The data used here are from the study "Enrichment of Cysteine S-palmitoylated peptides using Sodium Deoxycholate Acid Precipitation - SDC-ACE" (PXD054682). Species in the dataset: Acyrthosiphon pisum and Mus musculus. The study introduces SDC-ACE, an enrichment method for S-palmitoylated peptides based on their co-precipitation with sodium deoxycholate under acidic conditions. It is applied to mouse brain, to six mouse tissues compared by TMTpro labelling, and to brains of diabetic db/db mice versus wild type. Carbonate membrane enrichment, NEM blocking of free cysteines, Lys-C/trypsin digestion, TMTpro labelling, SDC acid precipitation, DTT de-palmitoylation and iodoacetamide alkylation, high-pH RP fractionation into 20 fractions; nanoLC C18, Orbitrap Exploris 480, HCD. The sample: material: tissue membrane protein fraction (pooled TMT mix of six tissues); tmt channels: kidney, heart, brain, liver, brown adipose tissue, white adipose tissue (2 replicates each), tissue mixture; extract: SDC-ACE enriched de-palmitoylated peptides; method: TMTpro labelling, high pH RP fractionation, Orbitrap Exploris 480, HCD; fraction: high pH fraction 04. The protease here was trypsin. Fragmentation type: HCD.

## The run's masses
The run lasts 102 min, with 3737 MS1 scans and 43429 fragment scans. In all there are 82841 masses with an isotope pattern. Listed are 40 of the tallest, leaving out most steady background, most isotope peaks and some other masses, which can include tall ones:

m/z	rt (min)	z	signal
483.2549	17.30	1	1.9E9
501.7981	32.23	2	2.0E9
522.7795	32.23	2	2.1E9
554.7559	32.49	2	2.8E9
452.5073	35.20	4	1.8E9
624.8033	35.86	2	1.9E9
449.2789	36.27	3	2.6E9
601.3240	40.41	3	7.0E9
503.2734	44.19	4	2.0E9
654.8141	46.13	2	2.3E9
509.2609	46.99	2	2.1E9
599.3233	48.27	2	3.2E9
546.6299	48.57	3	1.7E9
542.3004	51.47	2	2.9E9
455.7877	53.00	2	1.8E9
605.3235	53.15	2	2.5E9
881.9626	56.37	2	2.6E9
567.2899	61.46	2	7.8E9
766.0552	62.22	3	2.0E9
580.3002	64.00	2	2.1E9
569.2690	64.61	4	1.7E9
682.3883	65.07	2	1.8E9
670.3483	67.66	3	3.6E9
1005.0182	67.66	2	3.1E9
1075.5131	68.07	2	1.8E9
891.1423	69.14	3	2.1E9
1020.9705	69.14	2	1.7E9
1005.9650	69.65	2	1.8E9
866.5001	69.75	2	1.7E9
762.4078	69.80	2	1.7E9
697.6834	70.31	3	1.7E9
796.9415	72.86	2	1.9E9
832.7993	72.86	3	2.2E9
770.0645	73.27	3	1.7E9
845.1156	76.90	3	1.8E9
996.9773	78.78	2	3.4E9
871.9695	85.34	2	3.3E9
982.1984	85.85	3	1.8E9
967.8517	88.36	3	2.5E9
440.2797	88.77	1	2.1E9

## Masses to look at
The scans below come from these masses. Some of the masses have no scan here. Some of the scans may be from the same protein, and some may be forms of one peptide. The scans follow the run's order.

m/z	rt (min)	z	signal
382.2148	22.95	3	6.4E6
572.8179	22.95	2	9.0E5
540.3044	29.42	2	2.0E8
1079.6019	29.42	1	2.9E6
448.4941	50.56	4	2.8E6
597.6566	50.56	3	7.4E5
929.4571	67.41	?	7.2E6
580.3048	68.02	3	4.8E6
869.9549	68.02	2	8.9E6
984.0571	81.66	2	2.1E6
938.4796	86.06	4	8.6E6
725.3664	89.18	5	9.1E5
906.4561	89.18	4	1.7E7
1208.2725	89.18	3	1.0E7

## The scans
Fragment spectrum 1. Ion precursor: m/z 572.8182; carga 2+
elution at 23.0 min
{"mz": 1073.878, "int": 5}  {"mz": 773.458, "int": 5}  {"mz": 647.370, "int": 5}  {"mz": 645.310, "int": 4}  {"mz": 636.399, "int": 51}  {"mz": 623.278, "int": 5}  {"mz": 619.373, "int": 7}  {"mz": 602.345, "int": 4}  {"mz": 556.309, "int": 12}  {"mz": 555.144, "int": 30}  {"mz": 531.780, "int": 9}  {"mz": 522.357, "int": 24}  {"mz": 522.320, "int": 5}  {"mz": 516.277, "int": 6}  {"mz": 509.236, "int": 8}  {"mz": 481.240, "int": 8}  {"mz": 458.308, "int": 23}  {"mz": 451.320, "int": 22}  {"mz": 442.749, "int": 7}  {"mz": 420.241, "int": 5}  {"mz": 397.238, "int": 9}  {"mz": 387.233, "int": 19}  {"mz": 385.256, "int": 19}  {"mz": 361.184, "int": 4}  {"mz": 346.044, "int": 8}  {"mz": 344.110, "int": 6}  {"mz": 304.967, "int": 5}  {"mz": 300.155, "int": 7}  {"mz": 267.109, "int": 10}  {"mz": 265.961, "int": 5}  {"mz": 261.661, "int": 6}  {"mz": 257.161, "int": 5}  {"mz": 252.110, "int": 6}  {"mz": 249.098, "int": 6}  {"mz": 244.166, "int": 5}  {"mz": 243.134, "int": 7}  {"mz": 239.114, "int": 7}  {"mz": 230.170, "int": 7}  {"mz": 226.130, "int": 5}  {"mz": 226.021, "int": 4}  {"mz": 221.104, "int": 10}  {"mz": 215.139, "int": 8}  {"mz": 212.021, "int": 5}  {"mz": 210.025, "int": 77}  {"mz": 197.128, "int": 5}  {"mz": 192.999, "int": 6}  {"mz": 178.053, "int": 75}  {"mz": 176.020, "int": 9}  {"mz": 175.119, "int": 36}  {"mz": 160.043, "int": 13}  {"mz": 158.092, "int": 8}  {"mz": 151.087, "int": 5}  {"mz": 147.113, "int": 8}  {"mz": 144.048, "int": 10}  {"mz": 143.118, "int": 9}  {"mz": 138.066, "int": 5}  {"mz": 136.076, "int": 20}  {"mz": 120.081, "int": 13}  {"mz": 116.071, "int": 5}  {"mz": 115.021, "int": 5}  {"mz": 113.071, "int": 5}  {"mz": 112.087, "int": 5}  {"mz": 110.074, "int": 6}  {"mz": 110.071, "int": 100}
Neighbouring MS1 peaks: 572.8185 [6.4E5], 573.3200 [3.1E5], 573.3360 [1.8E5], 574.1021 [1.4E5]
Rank 1: IEEHNAK[+304.2071]
Assignment confidence: 99%
Protein: Ketohexokinase (Khk, P97328)
Annotation:
{"mz": 1073.878, "int": 5}[n/a]  {"mz": 773.458, "int": 5}[y4]  {"mz": 647.370, "int": 5}[n/a]  {"mz": 645.310, "int": 4}[n/a]  {"mz": 636.399, "int": 51}[y3]  {"mz": 623.278, "int": 5}[b5]  {"mz": 619.373, "int": 7}[y3-NH3]  {"mz": 602.345, "int": 4}[n/a]  {"mz": 556.309, "int": 12}[n/a]  {"mz": 555.144, "int": 30}[n/a]  {"mz": 531.780, "int": 9}[n/a]  {"mz": 522.357, "int": 24}[y2]  {"mz": 522.320, "int": 5}[n/a]  {"mz": 516.277, "int": 6}[y6 2+]  {"mz": 509.236, "int": 8}[b4]  {"mz": 481.240, "int": 8}[a4]  {"mz": 458.308, "int": 23}[n/a]  {"mz": 451.320, "int": 22}[y1]  {"mz": 442.749, "int": 7}[y5-H2O 2+]  {"mz": 420.241, "int": 5}[n/a]  {"mz": 397.238, "int": 9}[n/a]  {"mz": 387.233, "int": 19}[y4 2+]  {"mz": 385.256, "int": 19}[n/a]  {"mz": 361.184, "int": 4}[n/a]  {"mz": 346.044, "int": 8}[n/a]  {"mz": 344.110, "int": 6}[n/a]  {"mz": 304.967, "int": 5}[n/a]  {"mz": 300.155, "int": 7}[n/a]  {"mz": 267.109, "int": 10}[n/a]  {"mz": 265.961, "int": 5}[n/a]  {"mz": 261.661, "int": 6}[n/a]  {"mz": 257.161, "int": 5}[n/a]  {"mz": 252.110, "int": 6}[n/a]  {"mz": 249.098, "int": 6}[n/a]  {"mz": 244.166, "int": 5}[n/a]  {"mz": 243.134, "int": 7}[b2]  {"mz": 239.114, "int": 7}[n/a]  {"mz": 230.170, "int": 7}[n/a]  {"mz": 226.130, "int": 5}[n/a]  {"mz": 226.021, "int": 4}[n/a]  {"mz": 221.104, "int": 10}[n/a]  {"mz": 215.139, "int": 8}[a2]  {"mz": 212.021, "int": 5}[n/a]  {"mz": 210.025, "int": 77}[n/a]  {"mz": 197.128, "int": 5}[n/a]  {"mz": 192.999, "int": 6}[n/a]  {"mz": 178.053, "int": 75}[n/a]  {"mz": 176.020, "int": 9}[n/a]  {"mz": 175.119, "int": 36}[n/a]  {"mz": 160.043, "int": 13}[n/a]  {"mz": 158.092, "int": 8}[n/a]  {"mz": 151.087, "int": 5}[n/a]  {"mz": 147.113, "int": 8}[n/a]  {"mz": 144.048, "int": 10}[n/a]  {"mz": 143.118, "int": 9}[n/a]  {"mz": 138.066, "int": 5}[n/a]  {"mz": 136.076, "int": 20}[n/a]  {"mz": 120.081, "int": 13}[n/a]  {"mz": 116.071, "int": 5}[n/a]  {"mz": 115.021, "int": 5}[n/a]  {"mz": 113.071, "int": 5}[n/a]  {"mz": 112.087, "int": 5}[n/a]  {"mz": 110.074, "int": 6}[n/a]  {"mz": 110.071, "int": 100}[immonium H]

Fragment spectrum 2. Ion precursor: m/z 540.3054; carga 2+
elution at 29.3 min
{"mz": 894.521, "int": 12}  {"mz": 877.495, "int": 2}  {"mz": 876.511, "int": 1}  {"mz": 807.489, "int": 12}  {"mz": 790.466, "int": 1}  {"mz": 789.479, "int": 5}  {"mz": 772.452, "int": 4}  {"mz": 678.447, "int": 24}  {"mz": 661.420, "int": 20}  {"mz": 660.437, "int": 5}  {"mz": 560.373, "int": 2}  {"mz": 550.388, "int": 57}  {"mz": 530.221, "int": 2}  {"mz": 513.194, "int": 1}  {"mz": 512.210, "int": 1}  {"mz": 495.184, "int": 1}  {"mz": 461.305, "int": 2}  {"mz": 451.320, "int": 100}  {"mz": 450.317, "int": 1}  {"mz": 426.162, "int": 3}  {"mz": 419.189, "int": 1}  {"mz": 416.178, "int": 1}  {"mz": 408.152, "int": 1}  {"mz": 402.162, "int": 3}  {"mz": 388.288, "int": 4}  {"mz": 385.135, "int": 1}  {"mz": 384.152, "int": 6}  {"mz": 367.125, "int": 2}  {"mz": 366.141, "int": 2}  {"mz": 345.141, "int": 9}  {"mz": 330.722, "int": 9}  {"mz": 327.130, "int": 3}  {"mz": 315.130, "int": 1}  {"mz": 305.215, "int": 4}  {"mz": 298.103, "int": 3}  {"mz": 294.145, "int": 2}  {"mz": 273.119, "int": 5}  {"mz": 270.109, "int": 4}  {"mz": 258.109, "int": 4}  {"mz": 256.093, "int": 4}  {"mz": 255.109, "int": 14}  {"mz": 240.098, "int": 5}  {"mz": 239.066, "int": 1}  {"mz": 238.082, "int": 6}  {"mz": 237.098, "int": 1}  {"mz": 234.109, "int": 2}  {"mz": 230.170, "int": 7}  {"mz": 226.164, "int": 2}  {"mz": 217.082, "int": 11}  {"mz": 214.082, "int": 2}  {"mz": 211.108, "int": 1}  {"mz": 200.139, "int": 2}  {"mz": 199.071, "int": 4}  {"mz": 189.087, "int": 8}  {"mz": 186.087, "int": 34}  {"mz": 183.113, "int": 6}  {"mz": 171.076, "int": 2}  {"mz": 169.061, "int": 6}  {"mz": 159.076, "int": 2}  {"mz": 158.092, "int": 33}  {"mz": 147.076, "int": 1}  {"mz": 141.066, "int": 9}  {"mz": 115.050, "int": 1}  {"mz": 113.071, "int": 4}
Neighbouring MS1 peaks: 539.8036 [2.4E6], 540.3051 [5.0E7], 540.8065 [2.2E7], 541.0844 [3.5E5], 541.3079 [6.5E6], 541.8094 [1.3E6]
Rank 1: NASEQVK[+304.2071]
Assignment confidence: 99%
Protein: Ketohexokinase (Khk, P97328)
Annotation:
{"mz": 894.521, "int": 12}[y5]  {"mz": 877.495, "int": 2}[y5-NH3]  {"mz": 876.511, "int": 1}[y5-H2O]  {"mz": 807.489, "int": 12}[y4]  {"mz": 790.466, "int": 1}[y4-NH3]  {"mz": 789.479, "int": 5}[y4-H2O]  {"mz": 772.452, "int": 4}[n/a]  {"mz": 678.447, "int": 24}[y3]  {"mz": 661.420, "int": 20}[y3-NH3]  {"mz": 660.437, "int": 5}[y3-H2O]  {"mz": 560.373, "int": 2}[n/a]  {"mz": 550.388, "int": 57}[y2]  {"mz": 530.221, "int": 2}[b5]  {"mz": 513.194, "int": 1}[b5-NH3]  {"mz": 512.210, "int": 1}[b5-H2O]  {"mz": 495.184, "int": 1}[n/a]  {"mz": 461.305, "int": 2}[n/a]  {"mz": 451.320, "int": 100}[y1]  {"mz": 450.317, "int": 1}[n/a]  {"mz": 426.162, "int": 3}[n/a]  {"mz": 419.189, "int": 1}[n/a]  {"mz": 416.178, "int": 1}[internal-ASEQ]  {"mz": 408.152, "int": 1}[n/a]  {"mz": 402.162, "int": 3}[b4]  {"mz": 388.288, "int": 4}[n/a]  {"mz": 385.135, "int": 1}[b4-NH3]  {"mz": 384.152, "int": 6}[b4-H2O]  {"mz": 367.125, "int": 2}[n/a]  {"mz": 366.141, "int": 2}[n/a]  {"mz": 345.141, "int": 9}[internal-SEQ]  {"mz": 330.722, "int": 9}[n/a]  {"mz": 327.130, "int": 3}[internal-SEQ-H2O]  {"mz": 315.130, "int": 1}[n/a]  {"mz": 305.215, "int": 4}[whole tag]  {"mz": 298.103, "int": 3}[n/a]  {"mz": 294.145, "int": 2}[n/a]  {"mz": 273.119, "int": 5}[b3]  {"mz": 270.109, "int": 4}[n/a]  {"mz": 258.109, "int": 4}[internal-EQ]  {"mz": 256.093, "int": 4}[b3-NH3]  {"mz": 255.109, "int": 14}[b3-H2O]  {"mz": 240.098, "int": 5}[internal-EQ-H2O]  {"mz": 239.066, "int": 1}[n/a]  {"mz": 238.082, "int": 6}[n/a]  {"mz": 237.098, "int": 1}[n/a]  {"mz": 234.109, "int": 2}[n/a]  {"mz": 230.170, "int": 7}[n/a]  {"mz": 226.164, "int": 2}[n/a]  {"mz": 217.082, "int": 11}[internal-SE]  {"mz": 214.082, "int": 2}[n/a]  {"mz": 211.108, "int": 1}[n/a]  {"mz": 200.139, "int": 2}[n/a]  {"mz": 199.071, "int": 4}[internal-SE-H2O]  {"mz": 189.087, "int": 8}[internal-SE-CO]  {"mz": 186.087, "int": 34}[b2]  {"mz": 183.113, "int": 6}[n/a]  {"mz": 171.076, "int": 2}[n/a]  {"mz": 169.061, "int": 6}[b2-NH3]  {"mz": 159.076, "int": 2}[internal-AS]  {"mz": 158.092, "int": 33}[a2]  {"mz": 147.076, "int": 1}[n/a]  {"mz": 141.066, "int": 9}[internal-AS-H2O]  {"mz": 115.050, "int": 1}[n/a]  {"mz": 113.071, "int": 4}[n/a]

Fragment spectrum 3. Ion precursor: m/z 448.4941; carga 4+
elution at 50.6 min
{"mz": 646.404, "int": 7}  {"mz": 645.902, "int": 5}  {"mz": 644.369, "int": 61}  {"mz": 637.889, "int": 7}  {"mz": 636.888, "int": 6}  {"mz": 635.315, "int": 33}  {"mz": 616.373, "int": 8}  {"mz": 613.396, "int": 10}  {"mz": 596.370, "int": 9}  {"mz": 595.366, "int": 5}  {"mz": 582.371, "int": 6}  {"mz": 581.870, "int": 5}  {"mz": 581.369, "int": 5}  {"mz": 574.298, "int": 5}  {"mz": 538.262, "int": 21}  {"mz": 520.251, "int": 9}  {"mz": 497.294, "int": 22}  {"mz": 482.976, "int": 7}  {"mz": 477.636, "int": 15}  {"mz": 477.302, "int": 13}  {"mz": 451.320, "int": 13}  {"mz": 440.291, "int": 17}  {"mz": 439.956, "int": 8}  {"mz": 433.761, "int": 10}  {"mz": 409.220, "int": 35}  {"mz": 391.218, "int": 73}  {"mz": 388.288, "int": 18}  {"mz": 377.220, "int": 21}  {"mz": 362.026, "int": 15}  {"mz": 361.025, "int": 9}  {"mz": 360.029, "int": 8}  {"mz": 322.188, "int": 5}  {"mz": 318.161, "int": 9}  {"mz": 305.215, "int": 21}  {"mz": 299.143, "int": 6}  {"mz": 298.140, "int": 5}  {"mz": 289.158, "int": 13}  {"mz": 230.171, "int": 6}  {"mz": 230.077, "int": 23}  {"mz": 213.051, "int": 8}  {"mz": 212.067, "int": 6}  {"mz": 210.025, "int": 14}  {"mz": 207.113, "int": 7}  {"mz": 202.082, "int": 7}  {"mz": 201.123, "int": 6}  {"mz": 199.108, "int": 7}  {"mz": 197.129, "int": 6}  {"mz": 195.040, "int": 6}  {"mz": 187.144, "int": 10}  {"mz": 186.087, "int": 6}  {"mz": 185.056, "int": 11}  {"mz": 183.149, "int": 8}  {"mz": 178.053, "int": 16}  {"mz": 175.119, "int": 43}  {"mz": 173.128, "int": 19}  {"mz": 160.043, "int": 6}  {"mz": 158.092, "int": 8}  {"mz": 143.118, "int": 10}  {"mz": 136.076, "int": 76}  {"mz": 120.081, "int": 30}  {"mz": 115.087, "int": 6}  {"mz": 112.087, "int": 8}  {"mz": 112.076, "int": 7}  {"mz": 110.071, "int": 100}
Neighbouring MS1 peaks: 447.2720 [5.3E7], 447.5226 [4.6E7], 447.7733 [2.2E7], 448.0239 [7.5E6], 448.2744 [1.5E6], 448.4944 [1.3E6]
Rank 1: [+304.2071]-TTHHLVYPESFR
Assignment confidence: 99%
Protein: CMP-N-acetylneuraminate-beta-galactosamide-alpha-2,3-sialyltransferase 1 (St3gal1, P54751)
Annotation:
{"mz": 646.404, "int": 7}[n/a]  {"mz": 645.902, "int": 5}[n/a]  {"mz": 644.369, "int": 61}[b3]  {"mz": 637.889, "int": 7}[n/a]  {"mz": 636.888, "int": 6}[n/a]  {"mz": 635.315, "int": 33}[y5]  {"mz": 616.373, "int": 8}[a3]  {"mz": 613.396, "int": 10}[n/a]  {"mz": 596.370, "int": 9}[n/a]  {"mz": 595.366, "int": 5}[n/a]  {"mz": 582.371, "int": 6}[n/a]  {"mz": 581.870, "int": 5}[n/a]  {"mz": 581.369, "int": 5}[n/a]  {"mz": 574.298, "int": 5}[y9 2+]  {"mz": 538.262, "int": 21}[y4]  {"mz": 520.251, "int": 9}[y4-H2O]  {"mz": 497.294, "int": 22}[b6 2+]  {"mz": 482.976, "int": 7}[n/a]  {"mz": 477.636, "int": 15}[n/a]  {"mz": 477.302, "int": 13}[n/a]  {"mz": 451.320, "int": 13}[n/a]  {"mz": 440.291, "int": 17}[n/a]  {"mz": 439.956, "int": 8}[n/a]  {"mz": 433.761, "int": 10}[n/a]  {"mz": 409.220, "int": 35}[y3]  {"mz": 391.218, "int": 73}[b4 2+]  {"mz": 388.288, "int": 18}[n/a]  {"mz": 377.220, "int": 21}[n/a]  {"mz": 362.026, "int": 15}[n/a]  {"mz": 361.025, "int": 9}[n/a]  {"mz": 360.029, "int": 8}[n/a]  {"mz": 322.188, "int": 5}[y2]  {"mz": 318.161, "int": 9}[y5 2+]  {"mz": 305.215, "int": 21}[whole tag]  {"mz": 299.143, "int": 6}[n/a]  {"mz": 298.140, "int": 5}[n/a]  {"mz": 289.158, "int": 13}[n/a]  {"mz": 230.171, "int": 6}[n/a]  {"mz": 230.077, "int": 23}[n/a]  {"mz": 213.051, "int": 8}[n/a]  {"mz": 212.067, "int": 6}[n/a]  {"mz": 210.025, "int": 14}[n/a]  {"mz": 207.113, "int": 7}[n/a]  {"mz": 202.082, "int": 7}[n/a]  {"mz": 201.123, "int": 6}[n/a]  {"mz": 199.108, "int": 7}[n/a]  {"mz": 197.129, "int": 6}[n/a]  {"mz": 195.040, "int": 6}[n/a]  {"mz": 187.144, "int": 10}[n/a]  {"mz": 186.087, "int": 6}[n/a]  {"mz": 185.056, "int": 11}[n/a]  {"mz": 183.149, "int": 8}[n/a]  {"mz": 178.053, "int": 16}[n/a]  {"mz": 175.119, "int": 43}[y1]  {"mz": 173.128, "int": 19}[n/a]  {"mz": 160.043, "int": 6}[n/a]  {"mz": 158.092, "int": 8}[y1-NH3]  {"mz": 143.118, "int": 10}[n/a]  {"mz": 136.076, "int": 76}[immonium Y]  {"mz": 120.081, "int": 30}[immonium F]  {"mz": 115.087, "int": 6}[n/a]  {"mz": 112.087, "int": 8}[immonium R-NH3]  {"mz": 112.076, "int": 7}[n/a]  {"mz": 110.071, "int": 100}[immonium H]

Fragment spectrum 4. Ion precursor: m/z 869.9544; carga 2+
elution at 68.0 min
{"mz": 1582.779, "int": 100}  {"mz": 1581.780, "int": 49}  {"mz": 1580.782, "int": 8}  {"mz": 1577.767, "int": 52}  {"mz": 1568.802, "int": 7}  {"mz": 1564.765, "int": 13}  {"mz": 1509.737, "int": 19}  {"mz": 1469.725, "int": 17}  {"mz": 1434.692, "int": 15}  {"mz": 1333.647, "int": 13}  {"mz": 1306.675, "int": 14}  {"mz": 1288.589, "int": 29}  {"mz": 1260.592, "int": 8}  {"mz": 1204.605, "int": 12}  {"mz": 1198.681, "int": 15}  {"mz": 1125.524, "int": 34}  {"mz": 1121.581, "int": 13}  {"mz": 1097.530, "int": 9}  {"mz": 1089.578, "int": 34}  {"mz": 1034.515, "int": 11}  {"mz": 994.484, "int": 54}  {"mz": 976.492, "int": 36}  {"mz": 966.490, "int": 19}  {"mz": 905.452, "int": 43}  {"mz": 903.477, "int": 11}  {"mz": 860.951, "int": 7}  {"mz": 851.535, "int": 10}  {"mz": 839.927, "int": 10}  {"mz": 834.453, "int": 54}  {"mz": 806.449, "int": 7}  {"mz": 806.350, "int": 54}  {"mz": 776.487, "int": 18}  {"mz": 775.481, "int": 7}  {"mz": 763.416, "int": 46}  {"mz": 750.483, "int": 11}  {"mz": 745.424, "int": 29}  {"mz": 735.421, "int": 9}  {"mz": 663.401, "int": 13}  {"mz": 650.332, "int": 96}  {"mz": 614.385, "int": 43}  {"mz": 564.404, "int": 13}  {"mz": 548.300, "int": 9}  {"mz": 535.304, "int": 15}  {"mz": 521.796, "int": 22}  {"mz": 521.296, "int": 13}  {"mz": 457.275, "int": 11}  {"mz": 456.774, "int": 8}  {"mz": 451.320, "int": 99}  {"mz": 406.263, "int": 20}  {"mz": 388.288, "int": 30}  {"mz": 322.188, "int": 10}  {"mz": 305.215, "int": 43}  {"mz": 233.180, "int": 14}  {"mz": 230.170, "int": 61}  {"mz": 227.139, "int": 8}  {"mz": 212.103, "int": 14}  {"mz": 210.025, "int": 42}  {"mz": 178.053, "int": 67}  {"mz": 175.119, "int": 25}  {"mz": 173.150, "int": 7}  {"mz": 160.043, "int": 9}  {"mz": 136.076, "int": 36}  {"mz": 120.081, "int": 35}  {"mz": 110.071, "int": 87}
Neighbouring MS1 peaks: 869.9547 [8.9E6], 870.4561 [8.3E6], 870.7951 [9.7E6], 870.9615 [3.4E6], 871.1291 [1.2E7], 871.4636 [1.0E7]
Rank 1: [+304.2071]-TEDLAC[+57.0215]MYK[+304.2071]
Assignment confidence: 99%
Protein: Cullin-3 (Cul3, Q9JLV5)
Annotation:
{"mz": 1582.779, "int": 100}[n/a]  {"mz": 1581.780, "int": 49}[n/a]  {"mz": 1580.782, "int": 8}[n/a]  {"mz": 1577.767, "int": 52}[n/a]  {"mz": 1568.802, "int": 7}[n/a]  {"mz": 1564.765, "int": 13}[n/a]  {"mz": 1509.737, "int": 19}[n/a]  {"mz": 1469.725, "int": 17}[n/a]  {"mz": 1434.692, "int": 15}[n/a]  {"mz": 1333.647, "int": 13}[y8]  {"mz": 1306.675, "int": 14}[n/a]  {"mz": 1288.589, "int": 29}[b8]  {"mz": 1260.592, "int": 8}[a8]  {"mz": 1204.605, "int": 12}[y7]  {"mz": 1198.681, "int": 15}[n/a]  {"mz": 1125.524, "int": 34}[b7]  {"mz": 1121.581, "int": 13}[n/a]  {"mz": 1097.530, "int": 9}[a7]  {"mz": 1089.578, "int": 34}[y6]  {"mz": 1034.515, "int": 11}[n/a]  {"mz": 994.484, "int": 54}[b6]  {"mz": 976.492, "int": 36}[y5]  {"mz": 966.490, "int": 19}[a6]  {"mz": 905.452, "int": 43}[y4]  {"mz": 903.477, "int": 11}[n/a]  {"mz": 860.951, "int": 7}[prec-H2O 2+]  {"mz": 851.535, "int": 10}[n/a]  {"mz": 839.927, "int": 10}[n/a]  {"mz": 834.453, "int": 54}[b5]  {"mz": 806.449, "int": 7}[n/a]  {"mz": 806.350, "int": 54}[n/a]  {"mz": 776.487, "int": 18}[n/a]  {"mz": 775.481, "int": 7}[n/a]  {"mz": 763.416, "int": 46}[b4]  {"mz": 750.483, "int": 11}[n/a]  {"mz": 745.424, "int": 29}[y3]  {"mz": 735.421, "int": 9}[a4]  {"mz": 663.401, "int": 13}[n/a]  {"mz": 650.332, "int": 96}[b3]  {"mz": 614.385, "int": 43}[y2]  {"mz": 564.404, "int": 13}[n/a]  {"mz": 548.300, "int": 9}[n/a]  {"mz": 535.304, "int": 15}[b2]  {"mz": 521.796, "int": 22}[n/a]  {"mz": 521.296, "int": 13}[n/a]  {"mz": 457.275, "int": 11}[n/a]  {"mz": 456.774, "int": 8}[n/a]  {"mz": 451.320, "int": 99}[y1]  {"mz": 406.263, "int": 20}[b1]  {"mz": 388.288, "int": 30}[n/a]  {"mz": 322.188, "int": 10}[n/a]  {"mz": 305.215, "int": 43}[whole tag]  {"mz": 233.180, "int": 14}[n/a]  {"mz": 230.170, "int": 61}[n/a]  {"mz": 227.139, "int": 8}[n/a]  {"mz": 212.103, "int": 14}[n/a]  {"mz": 210.025, "int": 42}[n/a]  {"mz": 178.053, "int": 67}[n/a]  {"mz": 175.119, "int": 25}[n/a]  {"mz": 173.150, "int": 7}[n/a]  {"mz": 160.043, "int": 9}[n/a]  {"mz": 136.076, "int": 36}[immonium Y]  {"mz": 120.081, "int": 35}[n/a]  {"mz": 110.071, "int": 87}[n/a]
Further peaks fit a co-eluting peptide: [+304.2071]-TGLSIHEVYGQSETGISSATLR (3+), giving y1 175.12, b4 663.40, b5 776.49, y11 1121.58, y14 1469.73, y15 1568.80

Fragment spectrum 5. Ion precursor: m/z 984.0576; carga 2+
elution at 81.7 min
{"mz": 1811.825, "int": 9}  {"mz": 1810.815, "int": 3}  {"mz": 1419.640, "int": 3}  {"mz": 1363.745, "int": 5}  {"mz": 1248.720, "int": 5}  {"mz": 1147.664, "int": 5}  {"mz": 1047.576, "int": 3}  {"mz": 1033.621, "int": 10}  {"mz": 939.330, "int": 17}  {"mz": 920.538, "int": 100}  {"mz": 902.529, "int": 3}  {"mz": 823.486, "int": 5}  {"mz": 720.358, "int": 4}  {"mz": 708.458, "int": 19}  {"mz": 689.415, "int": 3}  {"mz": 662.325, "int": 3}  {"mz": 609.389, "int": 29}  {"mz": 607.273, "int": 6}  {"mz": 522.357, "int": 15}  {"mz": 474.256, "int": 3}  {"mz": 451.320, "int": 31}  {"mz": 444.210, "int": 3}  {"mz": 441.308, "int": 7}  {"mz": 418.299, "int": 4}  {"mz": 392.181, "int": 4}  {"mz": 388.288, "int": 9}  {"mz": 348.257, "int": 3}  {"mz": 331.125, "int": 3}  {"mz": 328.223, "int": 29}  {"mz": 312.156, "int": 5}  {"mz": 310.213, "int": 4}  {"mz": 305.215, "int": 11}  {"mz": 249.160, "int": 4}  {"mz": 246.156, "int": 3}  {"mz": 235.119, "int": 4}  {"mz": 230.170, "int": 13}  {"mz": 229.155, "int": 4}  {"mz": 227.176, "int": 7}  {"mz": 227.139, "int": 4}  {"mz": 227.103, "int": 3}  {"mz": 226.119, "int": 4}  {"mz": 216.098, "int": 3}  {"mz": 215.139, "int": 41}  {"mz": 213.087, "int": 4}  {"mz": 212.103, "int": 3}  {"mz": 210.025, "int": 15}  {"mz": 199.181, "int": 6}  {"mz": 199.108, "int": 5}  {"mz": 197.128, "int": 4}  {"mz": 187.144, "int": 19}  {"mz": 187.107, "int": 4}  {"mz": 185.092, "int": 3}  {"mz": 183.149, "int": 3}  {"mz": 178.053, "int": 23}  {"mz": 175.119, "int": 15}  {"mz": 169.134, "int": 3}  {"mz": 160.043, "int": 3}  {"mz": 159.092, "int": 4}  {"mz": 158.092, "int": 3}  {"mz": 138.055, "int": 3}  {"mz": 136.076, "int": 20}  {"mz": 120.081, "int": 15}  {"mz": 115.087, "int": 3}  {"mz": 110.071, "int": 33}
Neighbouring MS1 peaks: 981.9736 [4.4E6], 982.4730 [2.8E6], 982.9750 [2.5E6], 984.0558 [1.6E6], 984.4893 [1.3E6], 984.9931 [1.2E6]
Rank 1: TIILYDTNLPDVSAK[+304.2071]
Assignment confidence: 99%
Protein: Ketohexokinase (Khk, P97328)
Annotation:
{"mz": 1811.825, "int": 9}[n/a]  {"mz": 1810.815, "int": 3}[n/a]  {"mz": 1419.640, "int": 3}[n/a]  {"mz": 1363.745, "int": 5}[y10]  {"mz": 1248.720, "int": 5}[y9]  {"mz": 1147.664, "int": 5}[y8]  {"mz": 1047.576, "int": 3}[b9]  {"mz": 1033.621, "int": 10}[y7]  {"mz": 939.330, "int": 17}[n/a]  {"mz": 920.538, "int": 100}[y6]  {"mz": 902.529, "int": 3}[y6-H2O]  {"mz": 823.486, "int": 5}[y5]  {"mz": 720.358, "int": 4}[n/a]  {"mz": 708.458, "int": 19}[y4]  {"mz": 689.415, "int": 3}[n/a]  {"mz": 662.325, "int": 3}[n/a]  {"mz": 609.389, "int": 29}[y3]  {"mz": 607.273, "int": 6}[n/a]  {"mz": 522.357, "int": 15}[y2]  {"mz": 474.256, "int": 3}[n/a]  {"mz": 451.320, "int": 31}[y1]  {"mz": 444.210, "int": 3}[internal-DTNL]  {"mz": 441.308, "int": 7}[b4]  {"mz": 418.299, "int": 4}[n/a]  {"mz": 392.181, "int": 4}[internal-LYD]  {"mz": 388.288, "int": 9}[n/a]  {"mz": 348.257, "int": 3}[n/a]  {"mz": 331.125, "int": 3}[internal-DTN]  {"mz": 328.223, "int": 29}[b3]  {"mz": 312.156, "int": 5}[internal-PDV]  {"mz": 310.213, "int": 4}[b3-H2O]  {"mz": 305.215, "int": 11}[whole tag]  {"mz": 249.160, "int": 4}[n/a]  {"mz": 246.156, "int": 3}[n/a]  {"mz": 235.119, "int": 4}[n/a]  {"mz": 230.170, "int": 13}[n/a]  {"mz": 229.155, "int": 4}[n/a]  {"mz": 227.176, "int": 7}[internal-II]  {"mz": 227.139, "int": 4}[n/a]  {"mz": 227.103, "int": 3}[n/a]  {"mz": 226.119, "int": 4}[n/a]  {"mz": 216.098, "int": 3}[internal-TN]  {"mz": 215.139, "int": 41}[b2]  {"mz": 213.087, "int": 4}[internal-PD]  {"mz": 212.103, "int": 3}[n/a]  {"mz": 210.025, "int": 15}[n/a]  {"mz": 199.181, "int": 6}[internal-II-CO]  {"mz": 199.108, "int": 5}[n/a]  {"mz": 197.128, "int": 4}[b2-H2O]  {"mz": 187.144, "int": 19}[a2]  {"mz": 187.107, "int": 4}[internal-VS]  {"mz": 185.092, "int": 3}[internal-PD-CO]  {"mz": 183.149, "int": 3}[n/a]  {"mz": 178.053, "int": 23}[n/a]  {"mz": 175.119, "int": 15}[n/a]  {"mz": 169.134, "int": 3}[n/a]  {"mz": 160.043, "int": 3}[n/a]  {"mz": 159.092, "int": 4}[n/a]  {"mz": 158.092, "int": 3}[n/a]  {"mz": 138.055, "int": 3}[n/a]  {"mz": 136.076, "int": 20}[immonium Y]  {"mz": 120.081, "int": 15}[n/a]  {"mz": 115.087, "int": 3}[n/a]  {"mz": 110.071, "int": 33}[n/a]

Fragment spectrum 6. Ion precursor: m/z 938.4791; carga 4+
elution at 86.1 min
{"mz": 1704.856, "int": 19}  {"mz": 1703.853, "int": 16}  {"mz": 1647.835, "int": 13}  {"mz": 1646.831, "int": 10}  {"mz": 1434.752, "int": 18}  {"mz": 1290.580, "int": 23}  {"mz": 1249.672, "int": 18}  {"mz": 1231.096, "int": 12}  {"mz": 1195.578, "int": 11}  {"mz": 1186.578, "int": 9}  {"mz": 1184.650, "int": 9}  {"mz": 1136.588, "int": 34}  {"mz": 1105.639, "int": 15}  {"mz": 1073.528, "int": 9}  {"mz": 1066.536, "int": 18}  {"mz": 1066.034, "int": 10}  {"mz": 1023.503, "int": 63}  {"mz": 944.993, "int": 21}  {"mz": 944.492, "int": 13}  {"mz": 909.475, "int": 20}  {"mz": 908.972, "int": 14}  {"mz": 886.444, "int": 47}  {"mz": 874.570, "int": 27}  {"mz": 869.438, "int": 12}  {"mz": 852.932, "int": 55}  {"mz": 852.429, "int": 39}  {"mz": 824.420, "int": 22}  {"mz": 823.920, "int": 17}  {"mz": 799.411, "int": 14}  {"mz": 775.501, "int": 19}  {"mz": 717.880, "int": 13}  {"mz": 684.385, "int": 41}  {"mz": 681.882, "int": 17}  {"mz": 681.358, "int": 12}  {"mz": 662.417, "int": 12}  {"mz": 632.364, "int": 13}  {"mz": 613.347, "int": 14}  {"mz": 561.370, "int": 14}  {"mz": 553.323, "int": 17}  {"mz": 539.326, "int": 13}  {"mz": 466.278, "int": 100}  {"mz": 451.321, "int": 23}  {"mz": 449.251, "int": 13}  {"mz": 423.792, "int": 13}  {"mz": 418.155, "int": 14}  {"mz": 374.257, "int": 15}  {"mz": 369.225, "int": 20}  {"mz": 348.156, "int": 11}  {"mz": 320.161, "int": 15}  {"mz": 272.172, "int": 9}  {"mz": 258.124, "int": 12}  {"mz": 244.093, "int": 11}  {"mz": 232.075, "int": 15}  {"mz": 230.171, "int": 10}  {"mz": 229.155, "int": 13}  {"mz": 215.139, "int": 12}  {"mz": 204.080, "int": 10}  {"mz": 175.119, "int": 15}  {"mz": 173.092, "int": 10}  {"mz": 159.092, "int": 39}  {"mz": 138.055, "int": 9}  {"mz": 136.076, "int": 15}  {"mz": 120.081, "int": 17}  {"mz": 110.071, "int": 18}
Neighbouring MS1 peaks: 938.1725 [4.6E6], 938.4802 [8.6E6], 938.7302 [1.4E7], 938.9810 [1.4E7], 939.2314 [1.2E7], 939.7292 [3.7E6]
Rank 1: K[+304.2071]GATLVC[+57.0215]AWAEEGADALGPDGQLLHSDAFPPPR
Assignment confidence: 95%
Protein: Ketohexokinase (Khk, P97328)
Annotation:
{"mz": 1704.856, "int": 19}[y16 isotope]  {"mz": 1703.853, "int": 16}[y16]  {"mz": 1647.835, "int": 13}[y15 isotope]  {"mz": 1646.831, "int": 10}[y15]  {"mz": 1434.752, "int": 18}[y13]  {"mz": 1290.580, "int": 23}[n/a]  {"mz": 1249.672, "int": 18}[y11]  {"mz": 1231.096, "int": 12}[n/a]  {"mz": 1195.578, "int": 11}[n/a]  {"mz": 1186.578, "int": 9}[n/a]  {"mz": 1184.650, "int": 9}[n/a]  {"mz": 1136.588, "int": 34}[y10]  {"mz": 1105.639, "int": 15}[b8]  {"mz": 1073.528, "int": 9}[n/a]  {"mz": 1066.536, "int": 18}[y21 2+ isotope]  {"mz": 1066.034, "int": 10}[y21 2+]  {"mz": 1023.503, "int": 63}[y9]  {"mz": 944.993, "int": 21}[y18 2+ isotope]  {"mz": 944.492, "int": 13}[y18 2+]  {"mz": 909.475, "int": 20}[y17 2+ isotope]  {"mz": 908.972, "int": 14}[y17 2+]  {"mz": 886.444, "int": 47}[y8]  {"mz": 874.570, "int": 27}[b6]  {"mz": 869.438, "int": 12}[n/a]  {"mz": 852.932, "int": 55}[y16 2+ isotope]  {"mz": 852.429, "int": 39}[y16 2+]  {"mz": 824.420, "int": 22}[y15 2+ isotope]  {"mz": 823.920, "int": 17}[y15 2+]  {"mz": 799.411, "int": 14}[y7]  {"mz": 775.501, "int": 19}[b5]  {"mz": 717.880, "int": 13}[y13 2+]  {"mz": 684.385, "int": 41}[y6]  {"mz": 681.882, "int": 17}[b10 2+]  {"mz": 681.358, "int": 12}[n/a]  {"mz": 662.417, "int": 12}[b4]  {"mz": 632.364, "int": 13}[n/a]  {"mz": 613.347, "int": 14}[y5]  {"mz": 561.370, "int": 14}[b3]  {"mz": 553.323, "int": 17}[b8 2+]  {"mz": 539.326, "int": 13}[n/a]  {"mz": 466.278, "int": 100}[y4]  {"mz": 451.321, "int": 23}[n/a]  {"mz": 449.251, "int": 13}[y4-NH3]  {"mz": 423.792, "int": 13}[n/a]  {"mz": 418.155, "int": 14}[internal-C[+57.0215]AW]  {"mz": 374.257, "int": 15}[n/a]  {"mz": 369.225, "int": 20}[y3]  {"mz": 348.156, "int": 11}[n/a]  {"mz": 320.161, "int": 15}[n/a]  {"mz": 272.172, "int": 9}[y2]  {"mz": 258.124, "int": 12}[internal-AW]  {"mz": 244.093, "int": 11}[internal-GAD]  {"mz": 232.075, "int": 15}[internal-C[+57.0215]A]  {"mz": 230.171, "int": 10}[n/a]  {"mz": 229.155, "int": 13}[n/a]  {"mz": 215.139, "int": 12}[internal-TL]  {"mz": 204.080, "int": 10}[internal-C[+57.0215]A-CO]  {"mz": 175.119, "int": 15}[y1]  {"mz": 173.092, "int": 10}[internal-AT]  {"mz": 159.092, "int": 39}[immonium W]  {"mz": 138.055, "int": 9}[n/a]  {"mz": 136.076, "int": 15}[n/a]  {"mz": 120.081, "int": 17}[immonium F]  {"mz": 110.071, "int": 18}[immonium H]

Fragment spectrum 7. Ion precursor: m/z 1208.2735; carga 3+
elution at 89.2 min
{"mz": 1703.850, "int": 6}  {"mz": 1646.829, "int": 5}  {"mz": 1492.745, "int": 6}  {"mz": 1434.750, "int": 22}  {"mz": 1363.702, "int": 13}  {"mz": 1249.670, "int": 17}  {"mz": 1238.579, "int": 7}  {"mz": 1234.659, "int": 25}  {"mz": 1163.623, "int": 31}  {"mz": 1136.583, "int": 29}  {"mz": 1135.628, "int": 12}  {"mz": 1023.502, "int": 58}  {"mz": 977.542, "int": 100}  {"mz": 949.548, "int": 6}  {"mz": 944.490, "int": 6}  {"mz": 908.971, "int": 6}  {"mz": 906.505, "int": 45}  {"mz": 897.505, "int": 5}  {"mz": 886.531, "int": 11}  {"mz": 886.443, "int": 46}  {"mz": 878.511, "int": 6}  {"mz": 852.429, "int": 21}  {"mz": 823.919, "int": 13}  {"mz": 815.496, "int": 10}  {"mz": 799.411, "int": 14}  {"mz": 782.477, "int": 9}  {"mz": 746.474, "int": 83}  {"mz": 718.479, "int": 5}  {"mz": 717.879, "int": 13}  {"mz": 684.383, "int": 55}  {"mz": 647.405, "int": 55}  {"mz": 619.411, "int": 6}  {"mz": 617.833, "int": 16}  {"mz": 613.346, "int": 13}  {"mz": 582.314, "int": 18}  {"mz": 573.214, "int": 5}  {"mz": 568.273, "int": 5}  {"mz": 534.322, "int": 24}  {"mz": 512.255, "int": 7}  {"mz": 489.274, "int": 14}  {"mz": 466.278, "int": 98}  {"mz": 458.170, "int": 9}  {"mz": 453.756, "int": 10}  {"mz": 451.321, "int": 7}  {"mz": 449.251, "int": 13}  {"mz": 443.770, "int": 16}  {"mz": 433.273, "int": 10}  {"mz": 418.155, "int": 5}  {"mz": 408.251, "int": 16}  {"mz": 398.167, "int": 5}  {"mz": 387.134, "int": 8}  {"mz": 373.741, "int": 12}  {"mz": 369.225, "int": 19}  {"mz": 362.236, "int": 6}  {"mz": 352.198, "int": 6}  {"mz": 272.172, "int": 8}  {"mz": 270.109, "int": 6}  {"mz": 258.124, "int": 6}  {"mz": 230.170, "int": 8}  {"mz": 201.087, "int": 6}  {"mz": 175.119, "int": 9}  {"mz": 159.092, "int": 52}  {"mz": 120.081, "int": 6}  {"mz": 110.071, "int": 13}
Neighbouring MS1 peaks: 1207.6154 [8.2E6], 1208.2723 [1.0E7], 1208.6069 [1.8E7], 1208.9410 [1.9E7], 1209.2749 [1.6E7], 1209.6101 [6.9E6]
Compared with scan 6, the neutral mass is about 128.09 Da lighter. The peaks in common include that scan's y13, y13 2+, y15, y15 2+, y16, y16 2+, y17 2+ and y18 2+. Moved by the same mass: that scan's b3 to 433.27 (b2 here), b4 to 534.32 (b3 here), b5 to 647.41 (b4 here), b6 to 746.47 (b5 here), b8 to 977.54 (b7 here).
Rank 1: [+304.2071]-GATLVC[+57.0215]AWAEEGADALGPDGQLLHSDAFPPPR
Assignment confidence: 99%
Protein: Ketohexokinase (Khk, P97328)
Annotation:
{"mz": 1703.850, "int": 6}[y16]  {"mz": 1646.829, "int": 5}[y15]  {"mz": 1492.745, "int": 6}[b11]  {"mz": 1434.750, "int": 22}[y13]  {"mz": 1363.702, "int": 13}[b10]  {"mz": 1249.670, "int": 17}[y11]  {"mz": 1238.579, "int": 7}[n/a]  {"mz": 1234.659, "int": 25}[b9]  {"mz": 1163.623, "int": 31}[b8]  {"mz": 1136.583, "int": 29}[y10]  {"mz": 1135.628, "int": 12}[a8]  {"mz": 1023.502, "int": 58}[y9]  {"mz": 977.542, "int": 100}[b7]  {"mz": 949.548, "int": 6}[a7]  {"mz": 944.490, "int": 6}[y18 2+]  {"mz": 908.971, "int": 6}[y17 2+]  {"mz": 906.505, "int": 45}[b6]  {"mz": 897.505, "int": 5}[n/a]  {"mz": 886.531, "int": 11}[n/a]  {"mz": 886.443, "int": 46}[y8]  {"mz": 878.511, "int": 6}[a6]  {"mz": 852.429, "int": 21}[y16 2+]  {"mz": 823.919, "int": 13}[y15 2+]  {"mz": 815.496, "int": 10}[n/a]  {"mz": 799.411, "int": 14}[y7]  {"mz": 782.477, "int": 9}[n/a]  {"mz": 746.474, "int": 83}[b5]  {"mz": 718.479, "int": 5}[a5]  {"mz": 717.879, "int": 13}[y13 2+]  {"mz": 684.383, "int": 55}[y6]  {"mz": 647.405, "int": 55}[b4]  {"mz": 619.411, "int": 6}[a4]  {"mz": 617.833, "int": 16}[n/a]  {"mz": 613.346, "int": 13}[y5]  {"mz": 582.314, "int": 18}[n/a]  {"mz": 573.214, "int": 5}[n/a]  {"mz": 568.273, "int": 5}[n/a]  {"mz": 534.322, "int": 24}[b3]  {"mz": 512.255, "int": 7}[y9 2+]  {"mz": 489.274, "int": 14}[n/a]  {"mz": 466.278, "int": 98}[y4]  {"mz": 458.170, "int": 9}[n/a]  {"mz": 453.756, "int": 10}[n/a]  {"mz": 451.321, "int": 7}[n/a]  {"mz": 449.251, "int": 13}[y4-NH3]  {"mz": 443.770, "int": 16}[n/a]  {"mz": 433.273, "int": 10}[b2]  {"mz": 418.155, "int": 5}[internal-C[+57.0215]AW]  {"mz": 408.251, "int": 16}[n/a]  {"mz": 398.167, "int": 5}[internal-PDGQ]  {"mz": 387.134, "int": 8}[n/a]  {"mz": 373.741, "int": 12}[n/a]  {"mz": 369.225, "int": 19}[y3]  {"mz": 362.236, "int": 6}[b1]  {"mz": 352.198, "int": 6}[y3-NH3]  {"mz": 272.172, "int": 8}[y2]  {"mz": 270.109, "int": 6}[internal-GPD]  {"mz": 258.124, "int": 6}[internal-AW]  {"mz": 230.170, "int": 8}[n/a]  {"mz": 201.087, "int": 6}[internal-AE]  {"mz": 175.119, "int": 9}[y1]  {"mz": 159.092, "int": 52}[immonium W]  {"mz": 120.081, "int": 6}[immonium F]  {"mz": 110.071, "int": 13}[immonium H]

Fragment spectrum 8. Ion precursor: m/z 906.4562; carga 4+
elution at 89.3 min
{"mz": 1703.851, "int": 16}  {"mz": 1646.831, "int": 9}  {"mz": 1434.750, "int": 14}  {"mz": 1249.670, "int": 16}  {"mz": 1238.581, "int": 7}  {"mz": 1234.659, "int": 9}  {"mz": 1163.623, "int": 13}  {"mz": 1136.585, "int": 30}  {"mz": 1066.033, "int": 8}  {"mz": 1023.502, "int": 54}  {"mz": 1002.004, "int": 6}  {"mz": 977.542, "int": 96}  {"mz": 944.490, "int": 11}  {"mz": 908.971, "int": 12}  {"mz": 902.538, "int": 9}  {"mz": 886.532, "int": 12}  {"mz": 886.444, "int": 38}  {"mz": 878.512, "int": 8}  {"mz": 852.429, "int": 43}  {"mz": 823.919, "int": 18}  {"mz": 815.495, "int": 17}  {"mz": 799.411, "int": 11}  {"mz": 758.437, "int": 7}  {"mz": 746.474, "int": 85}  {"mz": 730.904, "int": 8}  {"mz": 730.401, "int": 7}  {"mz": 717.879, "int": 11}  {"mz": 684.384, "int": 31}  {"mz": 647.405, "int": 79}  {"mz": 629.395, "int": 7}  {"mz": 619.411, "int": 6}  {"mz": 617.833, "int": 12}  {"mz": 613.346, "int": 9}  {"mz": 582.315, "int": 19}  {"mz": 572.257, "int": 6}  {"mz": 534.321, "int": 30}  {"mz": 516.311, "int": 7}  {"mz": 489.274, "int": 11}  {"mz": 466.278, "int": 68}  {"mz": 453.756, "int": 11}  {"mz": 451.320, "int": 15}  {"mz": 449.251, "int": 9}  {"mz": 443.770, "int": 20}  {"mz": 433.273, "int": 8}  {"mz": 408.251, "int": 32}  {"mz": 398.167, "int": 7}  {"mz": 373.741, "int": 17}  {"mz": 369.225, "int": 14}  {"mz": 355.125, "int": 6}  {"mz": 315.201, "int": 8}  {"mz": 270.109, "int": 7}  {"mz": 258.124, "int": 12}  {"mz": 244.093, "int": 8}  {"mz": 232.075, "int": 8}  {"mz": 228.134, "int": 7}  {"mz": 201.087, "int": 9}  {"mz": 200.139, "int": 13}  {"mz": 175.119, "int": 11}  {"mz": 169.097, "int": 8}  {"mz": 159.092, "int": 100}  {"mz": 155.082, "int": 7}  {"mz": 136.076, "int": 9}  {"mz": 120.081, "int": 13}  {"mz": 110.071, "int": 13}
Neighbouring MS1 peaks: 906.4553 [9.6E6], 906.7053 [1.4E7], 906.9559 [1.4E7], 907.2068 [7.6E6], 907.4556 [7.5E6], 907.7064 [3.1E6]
The same neutral mass as scan 7, at another charge and at about the same time. Recurring here: that scan's y13, y13 2+, y15, y15 2+, y16, y16 2+, y17 2+ and y18 2+.
Rank 1: [+304.2071]-GATLVC[+57.0215]AWAEEGADALGPDGQLLHSDAFPPPR
Assignment confidence: 99%
Protein: Ketohexokinase (Khk, P97328)
Annotation:
{"mz": 1703.851, "int": 16}[y16]  {"mz": 1646.831, "int": 9}[y15]  {"mz": 1434.750, "int": 14}[y13]  {"mz": 1249.670, "int": 16}[y11]  {"mz": 1238.581, "int": 7}[n/a]  {"mz": 1234.659, "int": 9}[b9]  {"mz": 1163.623, "int": 13}[b8]  {"mz": 1136.585, "int": 30}[y10]  {"mz": 1066.033, "int": 8}[y21 2+]  {"mz": 1023.502, "int": 54}[y9]  {"mz": 1002.004, "int": 6}[y19 2+]  {"mz": 977.542, "int": 96}[b7]  {"mz": 944.490, "int": 11}[y18 2+]  {"mz": 908.971, "int": 12}[y17 2+]  {"mz": 902.538, "int": 9}[n/a]  {"mz": 886.532, "int": 12}[n/a]  {"mz": 886.444, "int": 38}[y8]  {"mz": 878.512, "int": 8}[n/a]  {"mz": 852.429, "int": 43}[y16 2+]  {"mz": 823.919, "int": 18}[y15 2+]  {"mz": 815.495, "int": 17}[n/a]  {"mz": 799.411, "int": 11}[y7]  {"mz": 758.437, "int": 7}[n/a]  {"mz": 746.474, "int": 85}[b5]  {"mz": 730.904, "int": 8}[n/a]  {"mz": 730.401, "int": 7}[n/a]  {"mz": 717.879, "int": 11}[y13 2+]  {"mz": 684.384, "int": 31}[y6]  {"mz": 647.405, "int": 79}[b4]  {"mz": 629.395, "int": 7}[b4-H2O]  {"mz": 619.411, "int": 6}[a4]  {"mz": 617.833, "int": 12}[n/a]  {"mz": 613.346, "int": 9}[y5]  {"mz": 582.315, "int": 19}[n/a]  {"mz": 572.257, "int": 6}[n/a]  {"mz": 534.321, "int": 30}[b3]  {"mz": 516.311, "int": 7}[b3-H2O]  {"mz": 489.274, "int": 11}[n/a]  {"mz": 466.278, "int": 68}[y4]  {"mz": 453.756, "int": 11}[n/a]  {"mz": 451.320, "int": 15}[n/a]  {"mz": 449.251, "int": 9}[y4-NH3]  {"mz": 443.770, "int": 20}[n/a]  {"mz": 433.273, "int": 8}[b2]  {"mz": 408.251, "int": 32}[n/a]  {"mz": 398.167, "int": 7}[internal-PDGQ]  {"mz": 373.741, "int": 17}[n/a]  {"mz": 369.225, "int": 14}[y3]  {"mz": 355.125, "int": 6}[n/a]  {"mz": 315.201, "int": 8}[n/a]  {"mz": 270.109, "int": 7}[internal-GPD]  {"mz": 258.124, "int": 12}[internal-AW]  {"mz": 244.093, "int": 8}[internal-GAD]  {"mz": 232.075, "int": 8}[internal-C[+57.0215]A]  {"mz": 228.134, "int": 7}[n/a]  {"mz": 201.087, "int": 9}[internal-AE]  {"mz": 200.139, "int": 13}[n/a]  {"mz": 175.119, "int": 11}[y1]  {"mz": 169.097, "int": 8}[n/a]  {"mz": 159.092, "int": 100}[immonium W]  {"mz": 155.082, "int": 7}[internal-GP]  {"mz": 136.076, "int": 9}[n/a]  {"mz": 120.081, "int": 13}[immonium F]  {"mz": 110.071, "int": 13}[immonium H]

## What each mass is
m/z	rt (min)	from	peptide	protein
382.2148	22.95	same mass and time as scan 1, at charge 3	IEEHNAK[+304.2071]	Khk
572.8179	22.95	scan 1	IEEHNAK[+304.2071]	Khk
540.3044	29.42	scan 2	NASEQVK[+304.2071]	Khk
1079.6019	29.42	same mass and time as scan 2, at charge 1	NASEQVK[+304.2071]	Khk
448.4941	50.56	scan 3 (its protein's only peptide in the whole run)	[+304.2071]-TTHHLVYPESFR	St3gal1 (rests on one peptide)
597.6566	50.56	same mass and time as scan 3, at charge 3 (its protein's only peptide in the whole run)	[+304.2071]-TTHHLVYPESFR	St3gal1 (rests on one peptide)
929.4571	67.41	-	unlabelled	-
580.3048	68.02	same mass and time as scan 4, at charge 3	[+304.2071]-TEDLAC[+57.0215]MYK[+304.2071]	Cul3
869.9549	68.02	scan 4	[+304.2071]-TEDLAC[+57.0215]MYK[+304.2071]	Cul3
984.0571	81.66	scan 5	TIILYDTNLPDVSAK[+304.2071]	Khk
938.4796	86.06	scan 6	K[+304.2071]GATLVC[+57.0215]AWAEEGADALGPDGQLLHSDAFPPPR	Khk
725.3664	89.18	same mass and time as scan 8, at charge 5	[+304.2071]-GATLVC[+57.0215]AWAEEGADALGPDGQLLHSDAFPPPR	Khk
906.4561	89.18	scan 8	[+304.2071]-GATLVC[+57.0215]AWAEEGADALGPDGQLLHSDAFPPPR	Khk
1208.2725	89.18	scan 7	[+304.2071]-GATLVC[+57.0215]AWAEEGADALGPDGQLLHSDAFPPPR	Khk

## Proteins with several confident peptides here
- Scans 1, 2, 5, 6, 7 and 8: 5 peptides of Ketohexokinase (Khk, P97328). These scans cover residues 109-123, 142-148, 153-159 and 217-249 of its 298 residues.